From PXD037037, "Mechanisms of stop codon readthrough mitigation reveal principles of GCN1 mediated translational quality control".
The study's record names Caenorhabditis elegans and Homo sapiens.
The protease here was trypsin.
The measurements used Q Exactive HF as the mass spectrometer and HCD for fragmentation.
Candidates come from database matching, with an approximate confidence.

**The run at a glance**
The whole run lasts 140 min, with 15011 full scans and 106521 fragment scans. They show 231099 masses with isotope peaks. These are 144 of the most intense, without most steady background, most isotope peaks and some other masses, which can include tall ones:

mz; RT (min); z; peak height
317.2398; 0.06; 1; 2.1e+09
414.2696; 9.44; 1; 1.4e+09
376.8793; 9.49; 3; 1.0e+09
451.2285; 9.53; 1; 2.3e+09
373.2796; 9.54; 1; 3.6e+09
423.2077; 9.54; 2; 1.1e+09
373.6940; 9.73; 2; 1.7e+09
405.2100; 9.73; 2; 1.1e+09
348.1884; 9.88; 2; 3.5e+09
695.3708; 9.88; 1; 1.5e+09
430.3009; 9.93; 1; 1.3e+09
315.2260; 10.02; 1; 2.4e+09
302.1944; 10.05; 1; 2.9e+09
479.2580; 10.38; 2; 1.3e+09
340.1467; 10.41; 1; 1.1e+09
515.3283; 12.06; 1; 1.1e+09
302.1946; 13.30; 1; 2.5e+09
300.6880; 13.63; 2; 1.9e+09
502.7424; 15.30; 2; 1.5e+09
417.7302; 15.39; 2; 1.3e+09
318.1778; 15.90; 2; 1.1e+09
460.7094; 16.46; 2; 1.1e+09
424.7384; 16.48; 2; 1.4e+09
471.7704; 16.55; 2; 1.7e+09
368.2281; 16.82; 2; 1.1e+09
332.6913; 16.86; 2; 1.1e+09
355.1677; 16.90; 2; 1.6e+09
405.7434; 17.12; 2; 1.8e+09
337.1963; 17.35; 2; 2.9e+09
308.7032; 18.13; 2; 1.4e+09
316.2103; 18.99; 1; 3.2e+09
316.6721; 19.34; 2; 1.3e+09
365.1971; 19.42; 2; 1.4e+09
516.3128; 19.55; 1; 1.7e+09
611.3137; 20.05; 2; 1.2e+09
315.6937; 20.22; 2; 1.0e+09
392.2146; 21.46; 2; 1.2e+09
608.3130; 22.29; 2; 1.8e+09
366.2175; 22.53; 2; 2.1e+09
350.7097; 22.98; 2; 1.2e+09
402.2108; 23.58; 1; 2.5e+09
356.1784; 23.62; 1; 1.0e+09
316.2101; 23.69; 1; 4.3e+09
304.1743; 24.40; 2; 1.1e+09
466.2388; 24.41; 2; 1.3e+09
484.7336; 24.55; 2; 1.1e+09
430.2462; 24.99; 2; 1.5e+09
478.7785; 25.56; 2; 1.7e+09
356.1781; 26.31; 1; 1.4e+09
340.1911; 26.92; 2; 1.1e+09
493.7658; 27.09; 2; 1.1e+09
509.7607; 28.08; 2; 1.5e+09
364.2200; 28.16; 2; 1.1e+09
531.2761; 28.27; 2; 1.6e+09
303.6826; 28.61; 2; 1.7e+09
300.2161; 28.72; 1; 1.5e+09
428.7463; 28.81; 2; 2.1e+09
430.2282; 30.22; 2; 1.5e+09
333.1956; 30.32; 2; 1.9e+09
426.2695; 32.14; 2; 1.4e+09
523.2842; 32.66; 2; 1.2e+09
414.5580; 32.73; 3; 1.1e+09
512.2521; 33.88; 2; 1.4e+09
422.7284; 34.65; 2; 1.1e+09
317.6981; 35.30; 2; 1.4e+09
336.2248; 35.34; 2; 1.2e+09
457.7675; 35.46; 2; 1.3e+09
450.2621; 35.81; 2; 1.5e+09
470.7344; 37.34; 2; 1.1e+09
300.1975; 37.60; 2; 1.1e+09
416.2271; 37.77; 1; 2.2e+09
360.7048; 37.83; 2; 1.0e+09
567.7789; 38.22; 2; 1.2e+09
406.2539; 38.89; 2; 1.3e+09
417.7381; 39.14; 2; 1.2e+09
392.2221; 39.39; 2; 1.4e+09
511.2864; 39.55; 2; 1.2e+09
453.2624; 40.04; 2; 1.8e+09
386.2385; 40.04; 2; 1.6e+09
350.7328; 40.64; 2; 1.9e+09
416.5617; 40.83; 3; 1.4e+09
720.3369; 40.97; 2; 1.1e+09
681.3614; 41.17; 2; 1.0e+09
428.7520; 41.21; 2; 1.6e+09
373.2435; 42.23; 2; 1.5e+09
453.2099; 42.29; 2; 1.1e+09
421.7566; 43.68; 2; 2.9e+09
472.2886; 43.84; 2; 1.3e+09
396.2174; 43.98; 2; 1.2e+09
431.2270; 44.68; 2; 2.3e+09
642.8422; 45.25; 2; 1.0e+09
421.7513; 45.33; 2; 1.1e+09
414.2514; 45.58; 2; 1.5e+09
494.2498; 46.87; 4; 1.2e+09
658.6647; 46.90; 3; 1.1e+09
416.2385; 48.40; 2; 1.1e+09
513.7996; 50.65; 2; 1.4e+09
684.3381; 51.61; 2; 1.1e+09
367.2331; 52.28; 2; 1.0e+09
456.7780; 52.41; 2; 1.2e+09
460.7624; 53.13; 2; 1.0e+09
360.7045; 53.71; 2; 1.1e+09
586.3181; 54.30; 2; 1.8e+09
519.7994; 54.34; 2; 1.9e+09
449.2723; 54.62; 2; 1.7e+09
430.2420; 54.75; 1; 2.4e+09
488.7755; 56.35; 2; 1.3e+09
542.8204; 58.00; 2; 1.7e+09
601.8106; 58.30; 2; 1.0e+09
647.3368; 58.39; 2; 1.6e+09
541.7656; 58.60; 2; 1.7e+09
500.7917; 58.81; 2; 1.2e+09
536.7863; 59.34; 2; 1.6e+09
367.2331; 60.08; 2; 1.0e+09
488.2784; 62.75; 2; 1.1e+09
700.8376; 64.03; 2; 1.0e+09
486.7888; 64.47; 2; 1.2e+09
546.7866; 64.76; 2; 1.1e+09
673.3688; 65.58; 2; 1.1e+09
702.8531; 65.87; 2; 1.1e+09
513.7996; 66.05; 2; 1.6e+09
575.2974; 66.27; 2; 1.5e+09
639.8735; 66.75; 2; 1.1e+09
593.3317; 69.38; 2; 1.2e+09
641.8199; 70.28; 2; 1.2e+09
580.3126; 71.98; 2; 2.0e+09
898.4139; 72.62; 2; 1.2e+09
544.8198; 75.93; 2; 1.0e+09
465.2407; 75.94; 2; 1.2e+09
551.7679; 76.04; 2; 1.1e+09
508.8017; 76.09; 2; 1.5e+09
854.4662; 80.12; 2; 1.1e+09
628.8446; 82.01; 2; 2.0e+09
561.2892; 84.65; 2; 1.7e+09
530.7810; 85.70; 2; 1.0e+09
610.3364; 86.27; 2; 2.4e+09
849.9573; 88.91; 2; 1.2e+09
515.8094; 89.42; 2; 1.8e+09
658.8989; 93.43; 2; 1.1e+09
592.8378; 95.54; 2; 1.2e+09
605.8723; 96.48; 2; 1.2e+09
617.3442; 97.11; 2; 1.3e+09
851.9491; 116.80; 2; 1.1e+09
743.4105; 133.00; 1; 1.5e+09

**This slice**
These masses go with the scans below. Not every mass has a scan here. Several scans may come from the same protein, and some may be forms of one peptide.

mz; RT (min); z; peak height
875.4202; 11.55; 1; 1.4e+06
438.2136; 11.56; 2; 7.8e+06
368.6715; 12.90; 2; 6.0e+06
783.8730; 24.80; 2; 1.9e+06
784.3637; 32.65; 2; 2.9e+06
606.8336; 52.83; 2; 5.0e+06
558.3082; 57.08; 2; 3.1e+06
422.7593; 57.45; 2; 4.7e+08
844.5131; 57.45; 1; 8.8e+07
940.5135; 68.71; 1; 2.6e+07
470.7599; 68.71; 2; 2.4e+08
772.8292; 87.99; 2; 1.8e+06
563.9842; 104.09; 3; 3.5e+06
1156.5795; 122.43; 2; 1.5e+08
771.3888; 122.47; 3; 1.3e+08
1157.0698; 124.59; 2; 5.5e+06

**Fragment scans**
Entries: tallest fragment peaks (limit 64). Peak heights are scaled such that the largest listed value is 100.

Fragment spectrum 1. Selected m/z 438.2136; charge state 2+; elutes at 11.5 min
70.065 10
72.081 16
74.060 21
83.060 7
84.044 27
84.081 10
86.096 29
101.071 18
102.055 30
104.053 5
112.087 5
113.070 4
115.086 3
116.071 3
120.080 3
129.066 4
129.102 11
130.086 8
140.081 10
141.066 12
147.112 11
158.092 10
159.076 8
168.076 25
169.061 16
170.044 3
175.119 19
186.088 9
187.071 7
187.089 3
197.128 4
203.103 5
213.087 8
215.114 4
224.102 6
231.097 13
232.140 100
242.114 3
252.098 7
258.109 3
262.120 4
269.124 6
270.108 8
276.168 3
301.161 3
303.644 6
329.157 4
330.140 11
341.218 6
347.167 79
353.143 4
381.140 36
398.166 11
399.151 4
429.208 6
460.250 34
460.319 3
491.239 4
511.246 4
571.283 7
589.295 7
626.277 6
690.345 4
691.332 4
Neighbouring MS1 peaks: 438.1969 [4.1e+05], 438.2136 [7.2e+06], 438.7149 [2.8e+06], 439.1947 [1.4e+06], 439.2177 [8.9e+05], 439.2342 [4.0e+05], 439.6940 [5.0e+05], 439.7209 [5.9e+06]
Peak labels:
  175.119 y1
  232.140 y2
  347.167 y3
  460.250 y4
  589.295 y5
  690.345 y6
  186.088 b2
  215.114 y2-NH3
  329.157 y3-H2O
  330.140 y3-NH3
  571.283 y5-H2O
  168.076 b2-H2O
  169.061 b2-NH3
  269.124 b3-H2O
  270.108 b3-NH3
  398.166 b4-H2O
  399.151 b4-NH3
  511.246 b5-H2O
  626.277 b6-H2O
  101.071 a1
  158.092 a2
  429.208 p-H2O++
  141.066 internal-GT-H2O
  159.076 internal-GT
  203.103 internal-TE-CO
  213.087 internal-TE-H2O
  231.097 internal-TE
  74.060 imm(T)
  84.044 imm(E-H2O)
  86.096 imm(L/I)
  102.055 imm(E)
  112.087 imm(R-NH3)
Putative IDs:
1. QGTEIDGR (0.99)
Protein: Nucleolin (NCL, P19338, Homo sapiens)

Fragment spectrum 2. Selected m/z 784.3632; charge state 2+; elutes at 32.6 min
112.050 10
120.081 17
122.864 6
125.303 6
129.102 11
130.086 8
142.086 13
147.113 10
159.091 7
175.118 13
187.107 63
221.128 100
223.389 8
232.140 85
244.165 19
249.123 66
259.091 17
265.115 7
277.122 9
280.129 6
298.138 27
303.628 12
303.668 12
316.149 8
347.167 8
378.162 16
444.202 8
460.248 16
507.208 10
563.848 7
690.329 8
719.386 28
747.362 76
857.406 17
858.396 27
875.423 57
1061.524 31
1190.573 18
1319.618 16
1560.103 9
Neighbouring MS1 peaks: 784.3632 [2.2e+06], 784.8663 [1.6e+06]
Compared with scan 1, this peptide measures about 692.30 Da heavier. Shared peaks include scan 1's y1, y2, y3, y4 and y6.
Peak labels:
  175.118 y1
  232.140 y2
  347.167 y3
  460.248 y4
  690.329 y6
  747.362 y7
  875.423 y8
  1061.524 y9
  1190.573 y10
  1319.618 y11
  249.123 b2
  378.162 b3
  507.208 b4
  857.406 y8-H2O
  858.396 y8-NH3
  221.128 a2
  259.091 internal-EE
  298.138 internal-EK[Carboxymethyl]-H2O
  316.149 internal-EK[Carboxymethyl]
  120.081 imm(F)
Putative IDs:
1. TFEEK[Carboxymethyl]QGTEIDGR (0.75)
Protein: Nucleolin (NCL, P19338, Homo sapiens), if the peptide is right

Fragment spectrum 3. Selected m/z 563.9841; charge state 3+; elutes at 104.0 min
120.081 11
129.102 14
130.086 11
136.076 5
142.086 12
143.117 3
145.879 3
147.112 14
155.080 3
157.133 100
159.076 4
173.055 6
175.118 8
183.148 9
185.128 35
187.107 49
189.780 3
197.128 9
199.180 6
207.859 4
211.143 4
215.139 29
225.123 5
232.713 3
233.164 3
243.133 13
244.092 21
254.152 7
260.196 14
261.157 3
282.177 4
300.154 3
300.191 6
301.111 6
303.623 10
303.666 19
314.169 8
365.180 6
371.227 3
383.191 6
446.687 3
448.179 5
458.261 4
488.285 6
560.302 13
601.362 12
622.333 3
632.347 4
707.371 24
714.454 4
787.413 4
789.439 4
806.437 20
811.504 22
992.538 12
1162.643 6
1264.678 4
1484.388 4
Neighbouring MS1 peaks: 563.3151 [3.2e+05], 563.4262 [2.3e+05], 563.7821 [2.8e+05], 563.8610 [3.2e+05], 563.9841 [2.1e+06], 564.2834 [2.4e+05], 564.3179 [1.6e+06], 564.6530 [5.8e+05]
Peak labels:
  147.112 y1
  260.196 y2
  560.302 y5
  707.371 y6
  806.437 y7
  992.538 y8
  1162.643 y10
  632.347 y11++
  185.128 b2
  314.169 b3
  129.102 y1-H2O
  130.086 y1-NH3
  371.227 y3-H2O
  157.133 a2
  159.076 internal-TG
  197.128 internal-LT-H2O
  215.139 internal-LT
  225.123 internal-LE-H2O
  243.133 internal-LE
  244.092 internal-NE
  300.191 internal-LK[Carboxymethyl]
  301.111 internal-GNE
  448.179 internal-FGNE
  458.261 internal-TGLK[Carboxymethyl]
  120.081 imm(F)
Putative IDs:
1. ALELTGLK[Carboxymethyl]VFGNEIK (0.75)
Protein: Nucleolin (NCL, P19338, Homo sapiens), if the peptide is right

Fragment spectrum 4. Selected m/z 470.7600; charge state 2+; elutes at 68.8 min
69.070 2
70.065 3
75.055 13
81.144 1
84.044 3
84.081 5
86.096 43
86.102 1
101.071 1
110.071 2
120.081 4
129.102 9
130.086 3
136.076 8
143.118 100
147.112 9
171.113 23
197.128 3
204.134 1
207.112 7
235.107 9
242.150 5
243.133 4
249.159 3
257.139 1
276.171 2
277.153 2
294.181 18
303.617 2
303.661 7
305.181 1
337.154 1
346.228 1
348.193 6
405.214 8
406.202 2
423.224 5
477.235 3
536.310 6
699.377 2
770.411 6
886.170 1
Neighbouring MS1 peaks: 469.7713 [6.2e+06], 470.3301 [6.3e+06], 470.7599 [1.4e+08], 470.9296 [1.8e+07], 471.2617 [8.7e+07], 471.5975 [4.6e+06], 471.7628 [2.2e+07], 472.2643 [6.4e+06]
Peak labels:
  147.112 y1
  294.181 y2
  423.224 y3
  536.310 y4
  699.377 y5
  770.411 y6
  171.113 b2
  242.150 b3
  405.214 b4
  129.102 y1-H2O
  130.086 y1-NH3
  276.171 y2-H2O
  277.153 y2-NH3
  406.202 y3-NH3
  143.118 a2
  207.112 internal-AY-CO
  235.107 internal-AY
  243.133 internal-IE
  348.193 internal-IAY
  477.235 internal-AYIE
  84.044 imm(E-H2O)
  84.081 imm(K-NH3)
  86.096 imm(L/I)
  120.081 imm(F)
  136.076 imm(Y)
Putative IDs:
1. GIAYIEFK (0.99)
Protein: Nucleolin (NCL, P19338, Homo sapiens)

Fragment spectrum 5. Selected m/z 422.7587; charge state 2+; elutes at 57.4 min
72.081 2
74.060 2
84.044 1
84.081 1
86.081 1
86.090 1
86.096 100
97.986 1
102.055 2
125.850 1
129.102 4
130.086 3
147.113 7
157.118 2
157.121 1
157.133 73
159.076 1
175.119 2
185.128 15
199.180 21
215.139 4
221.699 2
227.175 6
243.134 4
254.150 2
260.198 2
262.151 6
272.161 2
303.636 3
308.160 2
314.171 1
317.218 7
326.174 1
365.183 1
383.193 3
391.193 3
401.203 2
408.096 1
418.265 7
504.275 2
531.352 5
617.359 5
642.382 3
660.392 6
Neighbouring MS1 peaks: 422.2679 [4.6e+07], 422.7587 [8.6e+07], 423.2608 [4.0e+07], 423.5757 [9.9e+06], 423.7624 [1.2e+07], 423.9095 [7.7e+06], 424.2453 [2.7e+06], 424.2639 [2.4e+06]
Peak labels:
  147.113 y1
  260.198 y2
  317.218 y3
  418.265 y4
  531.352 y5
  660.392 y6
  185.128 b2
  314.171 b3
  129.102 y1-H2O
  130.086 y1-NH3
  642.382 y6-H2O
  157.133 a2
  159.076 internal-TG
  215.139 internal-LT
  243.134 internal-LE
  254.150 internal-LTG-H2O
  272.161 internal-LTG
  401.203 internal-ELTG
  74.060 imm(T)
  84.044 imm(E-H2O)
  84.081 imm(K-NH3)
  86.096 imm(L/I)
  102.055 imm(E)
Putative IDs:
1. ALELTGLK (0.99)
Protein: Nucleolin (NCL, P19338, Homo sapiens)

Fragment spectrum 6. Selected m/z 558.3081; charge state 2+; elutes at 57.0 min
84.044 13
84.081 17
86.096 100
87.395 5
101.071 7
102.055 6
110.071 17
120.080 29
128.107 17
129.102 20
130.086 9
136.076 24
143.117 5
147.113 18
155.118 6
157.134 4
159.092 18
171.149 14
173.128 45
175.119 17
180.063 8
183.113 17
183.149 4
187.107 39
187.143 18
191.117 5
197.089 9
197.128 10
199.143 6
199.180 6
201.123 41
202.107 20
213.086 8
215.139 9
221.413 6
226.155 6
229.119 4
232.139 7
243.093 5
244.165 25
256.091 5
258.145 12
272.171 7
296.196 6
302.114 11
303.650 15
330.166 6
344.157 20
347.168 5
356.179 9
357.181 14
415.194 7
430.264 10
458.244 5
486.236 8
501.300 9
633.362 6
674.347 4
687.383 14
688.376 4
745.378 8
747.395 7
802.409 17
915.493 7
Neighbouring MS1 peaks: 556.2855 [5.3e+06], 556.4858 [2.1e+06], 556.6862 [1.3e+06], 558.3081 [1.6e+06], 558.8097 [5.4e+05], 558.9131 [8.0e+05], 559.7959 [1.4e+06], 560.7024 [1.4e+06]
Peak labels:
  147.113 y1
  244.165 y2
  430.264 y3
  501.300 y4
  687.383 y5
  802.409 y6
  915.493 y7
  458.244 y7++
  201.123 b2
  129.102 y1-H2O
  130.086 y1-NH3
  226.155 y2-H2O
  183.113 b2-H2O
  296.196 b3-H2O
  173.128 a2
  330.166 internal-TLD
  415.194 internal-LDW
  486.236 internal-LDWA
  84.081 imm(K-NH3)
  86.096 imm(L/I)
  159.092 imm(W)
Putative IDs:
1. VTLDWAK[Carboxymethyl]PK (0.75)
Protein: Nucleolin (NCL, P19338, Homo sapiens), if the peptide is right

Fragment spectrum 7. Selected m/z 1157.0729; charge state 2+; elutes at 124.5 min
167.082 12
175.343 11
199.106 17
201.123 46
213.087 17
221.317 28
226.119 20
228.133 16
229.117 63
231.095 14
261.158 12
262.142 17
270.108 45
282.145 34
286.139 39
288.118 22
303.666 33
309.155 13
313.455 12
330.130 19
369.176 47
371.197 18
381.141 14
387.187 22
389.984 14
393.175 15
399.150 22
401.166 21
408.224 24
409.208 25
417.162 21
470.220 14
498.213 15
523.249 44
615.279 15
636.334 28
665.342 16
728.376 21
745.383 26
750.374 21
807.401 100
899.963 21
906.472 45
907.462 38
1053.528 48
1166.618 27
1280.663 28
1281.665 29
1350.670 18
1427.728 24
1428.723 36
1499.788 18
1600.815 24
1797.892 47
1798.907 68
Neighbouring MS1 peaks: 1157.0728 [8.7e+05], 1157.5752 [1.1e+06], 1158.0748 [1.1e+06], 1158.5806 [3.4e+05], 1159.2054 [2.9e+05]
Peak labels:
  262.142 y2
  409.208 y3
  523.249 y4
  636.334 y5
  750.374 y6
  807.401 y7
  906.472 y8
  1053.528 y9
  1166.618 y10
  1280.663 y11
  1427.728 y12
  1797.892 y16
  229.117 b2
  286.139 b3
  387.187 b4
  369.176 b4-H2O
  498.213 b5-H2O
  201.123 a2
  199.106 internal-PT
  213.087 internal-TE-H2O
  228.133 internal-NL
  231.095 internal-TE
  261.158 internal-LF
  270.108 internal-EGT-H2O
  288.118 internal-EGT
  417.162 internal-EGTE
  1281.665 y11 M+1
  1428.723 y12 M+1
  1798.907 y16 M+1
Putative IDs:
1. VEGTEPTTAFNLFVGNLNFN[Deamidated]K (0.55)
2. VEGTEPTTAFNLFVGNLN[Deamidated]FNK (0.40)
Protein: Nucleolin (NCL, P19338, Homo sapiens)

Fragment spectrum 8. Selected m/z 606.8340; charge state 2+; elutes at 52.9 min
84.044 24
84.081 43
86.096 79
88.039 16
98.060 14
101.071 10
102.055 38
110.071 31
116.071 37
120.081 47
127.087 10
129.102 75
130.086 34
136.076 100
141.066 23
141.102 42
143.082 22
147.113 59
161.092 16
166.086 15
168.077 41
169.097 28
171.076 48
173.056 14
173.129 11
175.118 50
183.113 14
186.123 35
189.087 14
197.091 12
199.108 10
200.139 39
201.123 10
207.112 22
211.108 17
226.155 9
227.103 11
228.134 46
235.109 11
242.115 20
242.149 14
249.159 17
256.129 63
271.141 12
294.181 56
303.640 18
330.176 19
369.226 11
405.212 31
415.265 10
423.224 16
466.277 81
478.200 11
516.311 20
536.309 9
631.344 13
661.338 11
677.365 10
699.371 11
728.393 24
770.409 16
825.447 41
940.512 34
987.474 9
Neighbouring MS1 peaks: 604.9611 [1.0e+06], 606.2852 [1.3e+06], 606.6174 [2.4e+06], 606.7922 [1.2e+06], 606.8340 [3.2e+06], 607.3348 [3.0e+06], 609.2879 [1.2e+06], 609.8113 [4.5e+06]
Relative to scan 4, this peptide measures about 272.15 Da heavier. Shared peaks include scan 4's y1, y2, y3, y4, y5 and y6. Moved by the same mass: that scan's b4 to 677.365 (b6 here).
Peak labels:
  147.113 y1
  294.181 y2
  423.224 y3
  536.309 y4
  699.371 y5
  770.409 y6
  940.512 y8
  330.176 b3
  677.365 b6
  129.102 y1-H2O
  130.086 y1-NH3
  405.212 y3-H2O
  256.129 b2-NH3
  242.149 internal-GIA
  84.044 imm(E-H2O)
  84.081 imm(K-NH3)
  86.096 imm(L/I)
  102.055 imm(E)
  120.081 imm(F)
  136.076 imm(Y)
Putative IDs:
1. SK[Carbamidomethyl]GIAYIEFK (0.50)
2. [Carbamidomethyl]-SKGIAYIEFK (0.25)
Protein: Nucleolin (NCL, P19338, Homo sapiens), if the peptide is right

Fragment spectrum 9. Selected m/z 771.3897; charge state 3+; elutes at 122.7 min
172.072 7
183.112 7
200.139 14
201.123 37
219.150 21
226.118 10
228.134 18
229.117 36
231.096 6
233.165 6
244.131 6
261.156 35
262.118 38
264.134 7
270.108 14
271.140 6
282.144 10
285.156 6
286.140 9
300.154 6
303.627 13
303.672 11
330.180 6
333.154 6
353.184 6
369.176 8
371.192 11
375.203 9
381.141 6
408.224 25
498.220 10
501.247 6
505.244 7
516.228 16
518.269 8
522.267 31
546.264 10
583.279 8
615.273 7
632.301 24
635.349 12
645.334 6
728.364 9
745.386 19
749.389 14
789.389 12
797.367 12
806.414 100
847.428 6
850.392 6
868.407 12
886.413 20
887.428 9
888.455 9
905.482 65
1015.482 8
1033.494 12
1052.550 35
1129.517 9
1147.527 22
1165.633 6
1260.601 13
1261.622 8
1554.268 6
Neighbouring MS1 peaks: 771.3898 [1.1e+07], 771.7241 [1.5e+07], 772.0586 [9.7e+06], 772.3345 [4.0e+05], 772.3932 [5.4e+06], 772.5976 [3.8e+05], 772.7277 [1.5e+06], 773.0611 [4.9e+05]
Peak labels:
  261.156 y2
  408.224 y3
  522.267 y4
  635.349 y5
  749.389 y6
  375.203 y6++
  806.414 y7
  905.482 y8
  1052.550 y9
  1165.633 y10
  229.117 b2
  286.140 b3
  516.228 b5
  886.413 b9
  1147.527 b11
  1260.601 b12
  244.131 y2-NH3
  505.244 y4-NH3
  789.389 y7-NH3
  888.455 y8-NH3
  518.269 y9-NH3++
  369.176 b4-H2O
  498.220 b5-H2O
  797.367 b8-H2O
  868.407 b9-H2O
  1129.517 b11-H2O
  201.123 a2
  172.072 internal-GN
  200.139 internal-NL-CO
  228.134 internal-NL
  231.096 internal-TE
  262.118 internal-FN
  271.140 internal-VGN
  282.144 internal-PTT-H2O
  285.156 internal-GNL
  300.154 internal-PTT
  333.154 internal-AFN
  371.192 internal-PTTA
  632.301 internal-PTTAFN
Putative IDs:
1. VEGTEPTTAFNLFVGNLNFNK (0.99)
Protein: Nucleolin (NCL, P19338, Homo sapiens)

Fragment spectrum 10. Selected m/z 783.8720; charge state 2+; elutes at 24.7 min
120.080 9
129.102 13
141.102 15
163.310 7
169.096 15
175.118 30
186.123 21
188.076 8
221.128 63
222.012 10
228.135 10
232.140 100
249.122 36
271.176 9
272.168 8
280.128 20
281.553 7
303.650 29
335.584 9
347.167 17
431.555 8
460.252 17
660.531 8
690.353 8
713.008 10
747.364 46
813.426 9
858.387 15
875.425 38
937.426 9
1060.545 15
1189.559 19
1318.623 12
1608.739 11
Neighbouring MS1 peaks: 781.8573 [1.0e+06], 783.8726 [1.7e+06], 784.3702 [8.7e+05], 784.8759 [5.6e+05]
Against scan 1, the neutral mass is about 691.32 Da heavier. The peaks in common include scan 1's y1, y2, y3, y4 and y6.
Peak labels:
  175.118 y1
  232.140 y2
  347.167 y3
  460.252 y4
  690.353 y6
  747.364 y7
  875.425 y8
  1060.545 y9
  1189.559 y10
  1318.623 y11
  249.122 b2
  858.387 y8-NH3
  221.128 a2
  120.080 imm(F)
Putative IDs:
1. TFEEK[Carbamidomethyl]QGTEIDGR (0.75)
Protein: Nucleolin (NCL, P19338, Homo sapiens), if the peptide is right

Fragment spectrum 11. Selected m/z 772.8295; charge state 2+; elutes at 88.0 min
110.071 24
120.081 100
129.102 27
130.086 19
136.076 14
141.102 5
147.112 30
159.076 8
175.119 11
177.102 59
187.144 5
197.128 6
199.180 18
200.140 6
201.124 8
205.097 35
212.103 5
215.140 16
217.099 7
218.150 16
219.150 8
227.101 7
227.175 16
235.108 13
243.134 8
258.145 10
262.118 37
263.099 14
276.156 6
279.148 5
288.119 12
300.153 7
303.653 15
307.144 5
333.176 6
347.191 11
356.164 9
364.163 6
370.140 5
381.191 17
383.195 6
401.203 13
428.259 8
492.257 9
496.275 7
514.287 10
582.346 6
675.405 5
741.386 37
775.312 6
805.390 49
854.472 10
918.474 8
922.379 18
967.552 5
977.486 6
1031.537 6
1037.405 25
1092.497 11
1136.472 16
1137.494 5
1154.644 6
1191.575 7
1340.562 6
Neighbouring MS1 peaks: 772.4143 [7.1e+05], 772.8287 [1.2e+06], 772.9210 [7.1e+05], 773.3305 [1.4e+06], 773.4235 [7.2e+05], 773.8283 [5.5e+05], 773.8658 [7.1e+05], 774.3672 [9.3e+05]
Peak labels:
  147.112 y1
  218.150 y2
  333.176 y3
  775.312 y7
  922.379 y8
  1037.405 y9
  1136.472 y10
  1340.562 y12
  205.097 b2
  262.118 b3
  129.102 y1-H2O
  130.086 y1-NH3
  200.140 y2-H2O
  201.124 y2-NH3
  177.102 a2
  120.081 imm(F)
Putative IDs:
1. GFGFVDFN[Ammonia-loss]SEEDAK (0.70)
Protein: Nucleolin (NCL, P19338, Homo sapiens), if the peptide is right

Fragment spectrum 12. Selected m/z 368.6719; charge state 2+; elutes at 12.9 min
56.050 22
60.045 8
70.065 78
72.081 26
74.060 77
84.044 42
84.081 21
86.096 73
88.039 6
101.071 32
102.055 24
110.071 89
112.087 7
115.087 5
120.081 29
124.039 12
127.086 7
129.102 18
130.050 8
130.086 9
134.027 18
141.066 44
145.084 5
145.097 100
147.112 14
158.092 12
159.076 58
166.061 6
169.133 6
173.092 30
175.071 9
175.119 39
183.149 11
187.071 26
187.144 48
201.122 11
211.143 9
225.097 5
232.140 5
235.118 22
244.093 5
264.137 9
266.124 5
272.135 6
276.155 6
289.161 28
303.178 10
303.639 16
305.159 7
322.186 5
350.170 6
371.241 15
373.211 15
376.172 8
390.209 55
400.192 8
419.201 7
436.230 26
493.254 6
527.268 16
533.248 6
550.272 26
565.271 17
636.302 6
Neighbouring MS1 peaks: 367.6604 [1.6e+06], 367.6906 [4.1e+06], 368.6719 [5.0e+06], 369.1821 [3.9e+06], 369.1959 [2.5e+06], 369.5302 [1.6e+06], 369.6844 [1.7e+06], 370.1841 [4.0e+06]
Peak labels:
  175.119 y1
  232.140 y2
  289.161 y3
  436.230 y4
  493.254 y5
  550.272 y6
  187.071 b2
  244.093 b3
  158.092 y1-NH3
  272.135 y3-NH3
  419.201 y4-NH3
  533.248 y6-NH3
  159.076 a2
  84.044 imm(E-H2O)
  102.055 imm(E)
  112.087 imm(R-NH3)
  120.081 imm(F)
Putative IDs:
1. GEGGFGGR (0.99)
Protein: Nucleolin (NCL, P19338, Homo sapiens)

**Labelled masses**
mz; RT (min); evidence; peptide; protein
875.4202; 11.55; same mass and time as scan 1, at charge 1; QGTEIDGR; NCL
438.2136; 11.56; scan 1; QGTEIDGR; NCL
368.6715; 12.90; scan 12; GEGGFGGR; NCL
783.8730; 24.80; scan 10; TFEEK[Carbamidomethyl]QGTEIDGR (uncertain); NCL, if the peptide is right
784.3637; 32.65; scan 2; TFEEK[Carboxymethyl]QGTEIDGR (uncertain); NCL, if the peptide is right
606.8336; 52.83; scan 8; SK[Carbamidomethyl]GIAYIEFK (uncertain); NCL, if the peptide is right
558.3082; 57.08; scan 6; VTLDWAK[Carboxymethyl]PK (uncertain); NCL, if the peptide is right
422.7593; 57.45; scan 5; ALELTGLK; NCL
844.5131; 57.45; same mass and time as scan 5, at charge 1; ALELTGLK; NCL
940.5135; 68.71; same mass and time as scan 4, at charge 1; GIAYIEFK; NCL
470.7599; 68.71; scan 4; GIAYIEFK; NCL
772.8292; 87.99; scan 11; GFGFVDFN[Ammonia-loss]SEEDAK (uncertain); NCL, if the peptide is right
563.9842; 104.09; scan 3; ALELTGLK[Carboxymethyl]VFGNEIK (uncertain); NCL, if the peptide is right
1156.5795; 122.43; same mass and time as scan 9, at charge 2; VEGTEPTTAFNLFVGNLNFNK; NCL
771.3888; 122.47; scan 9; VEGTEPTTAFNLFVGNLNFNK; NCL
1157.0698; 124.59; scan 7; VEGTEPTTAFNLFVGNLNFN[Deamidated]K (site uncertain); NCL

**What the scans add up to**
- Scans 1, 4, 5, 7, 9 and 12: 5 peptides of Nucleolin (NCL, P19338, Homo sapiens). These scans cover residues 298-318, 363-370, 430-437, 450-457 and 649-656 of its 710 residues. Scans 2, 3, 6, 8, 10 and 11 may belong here too.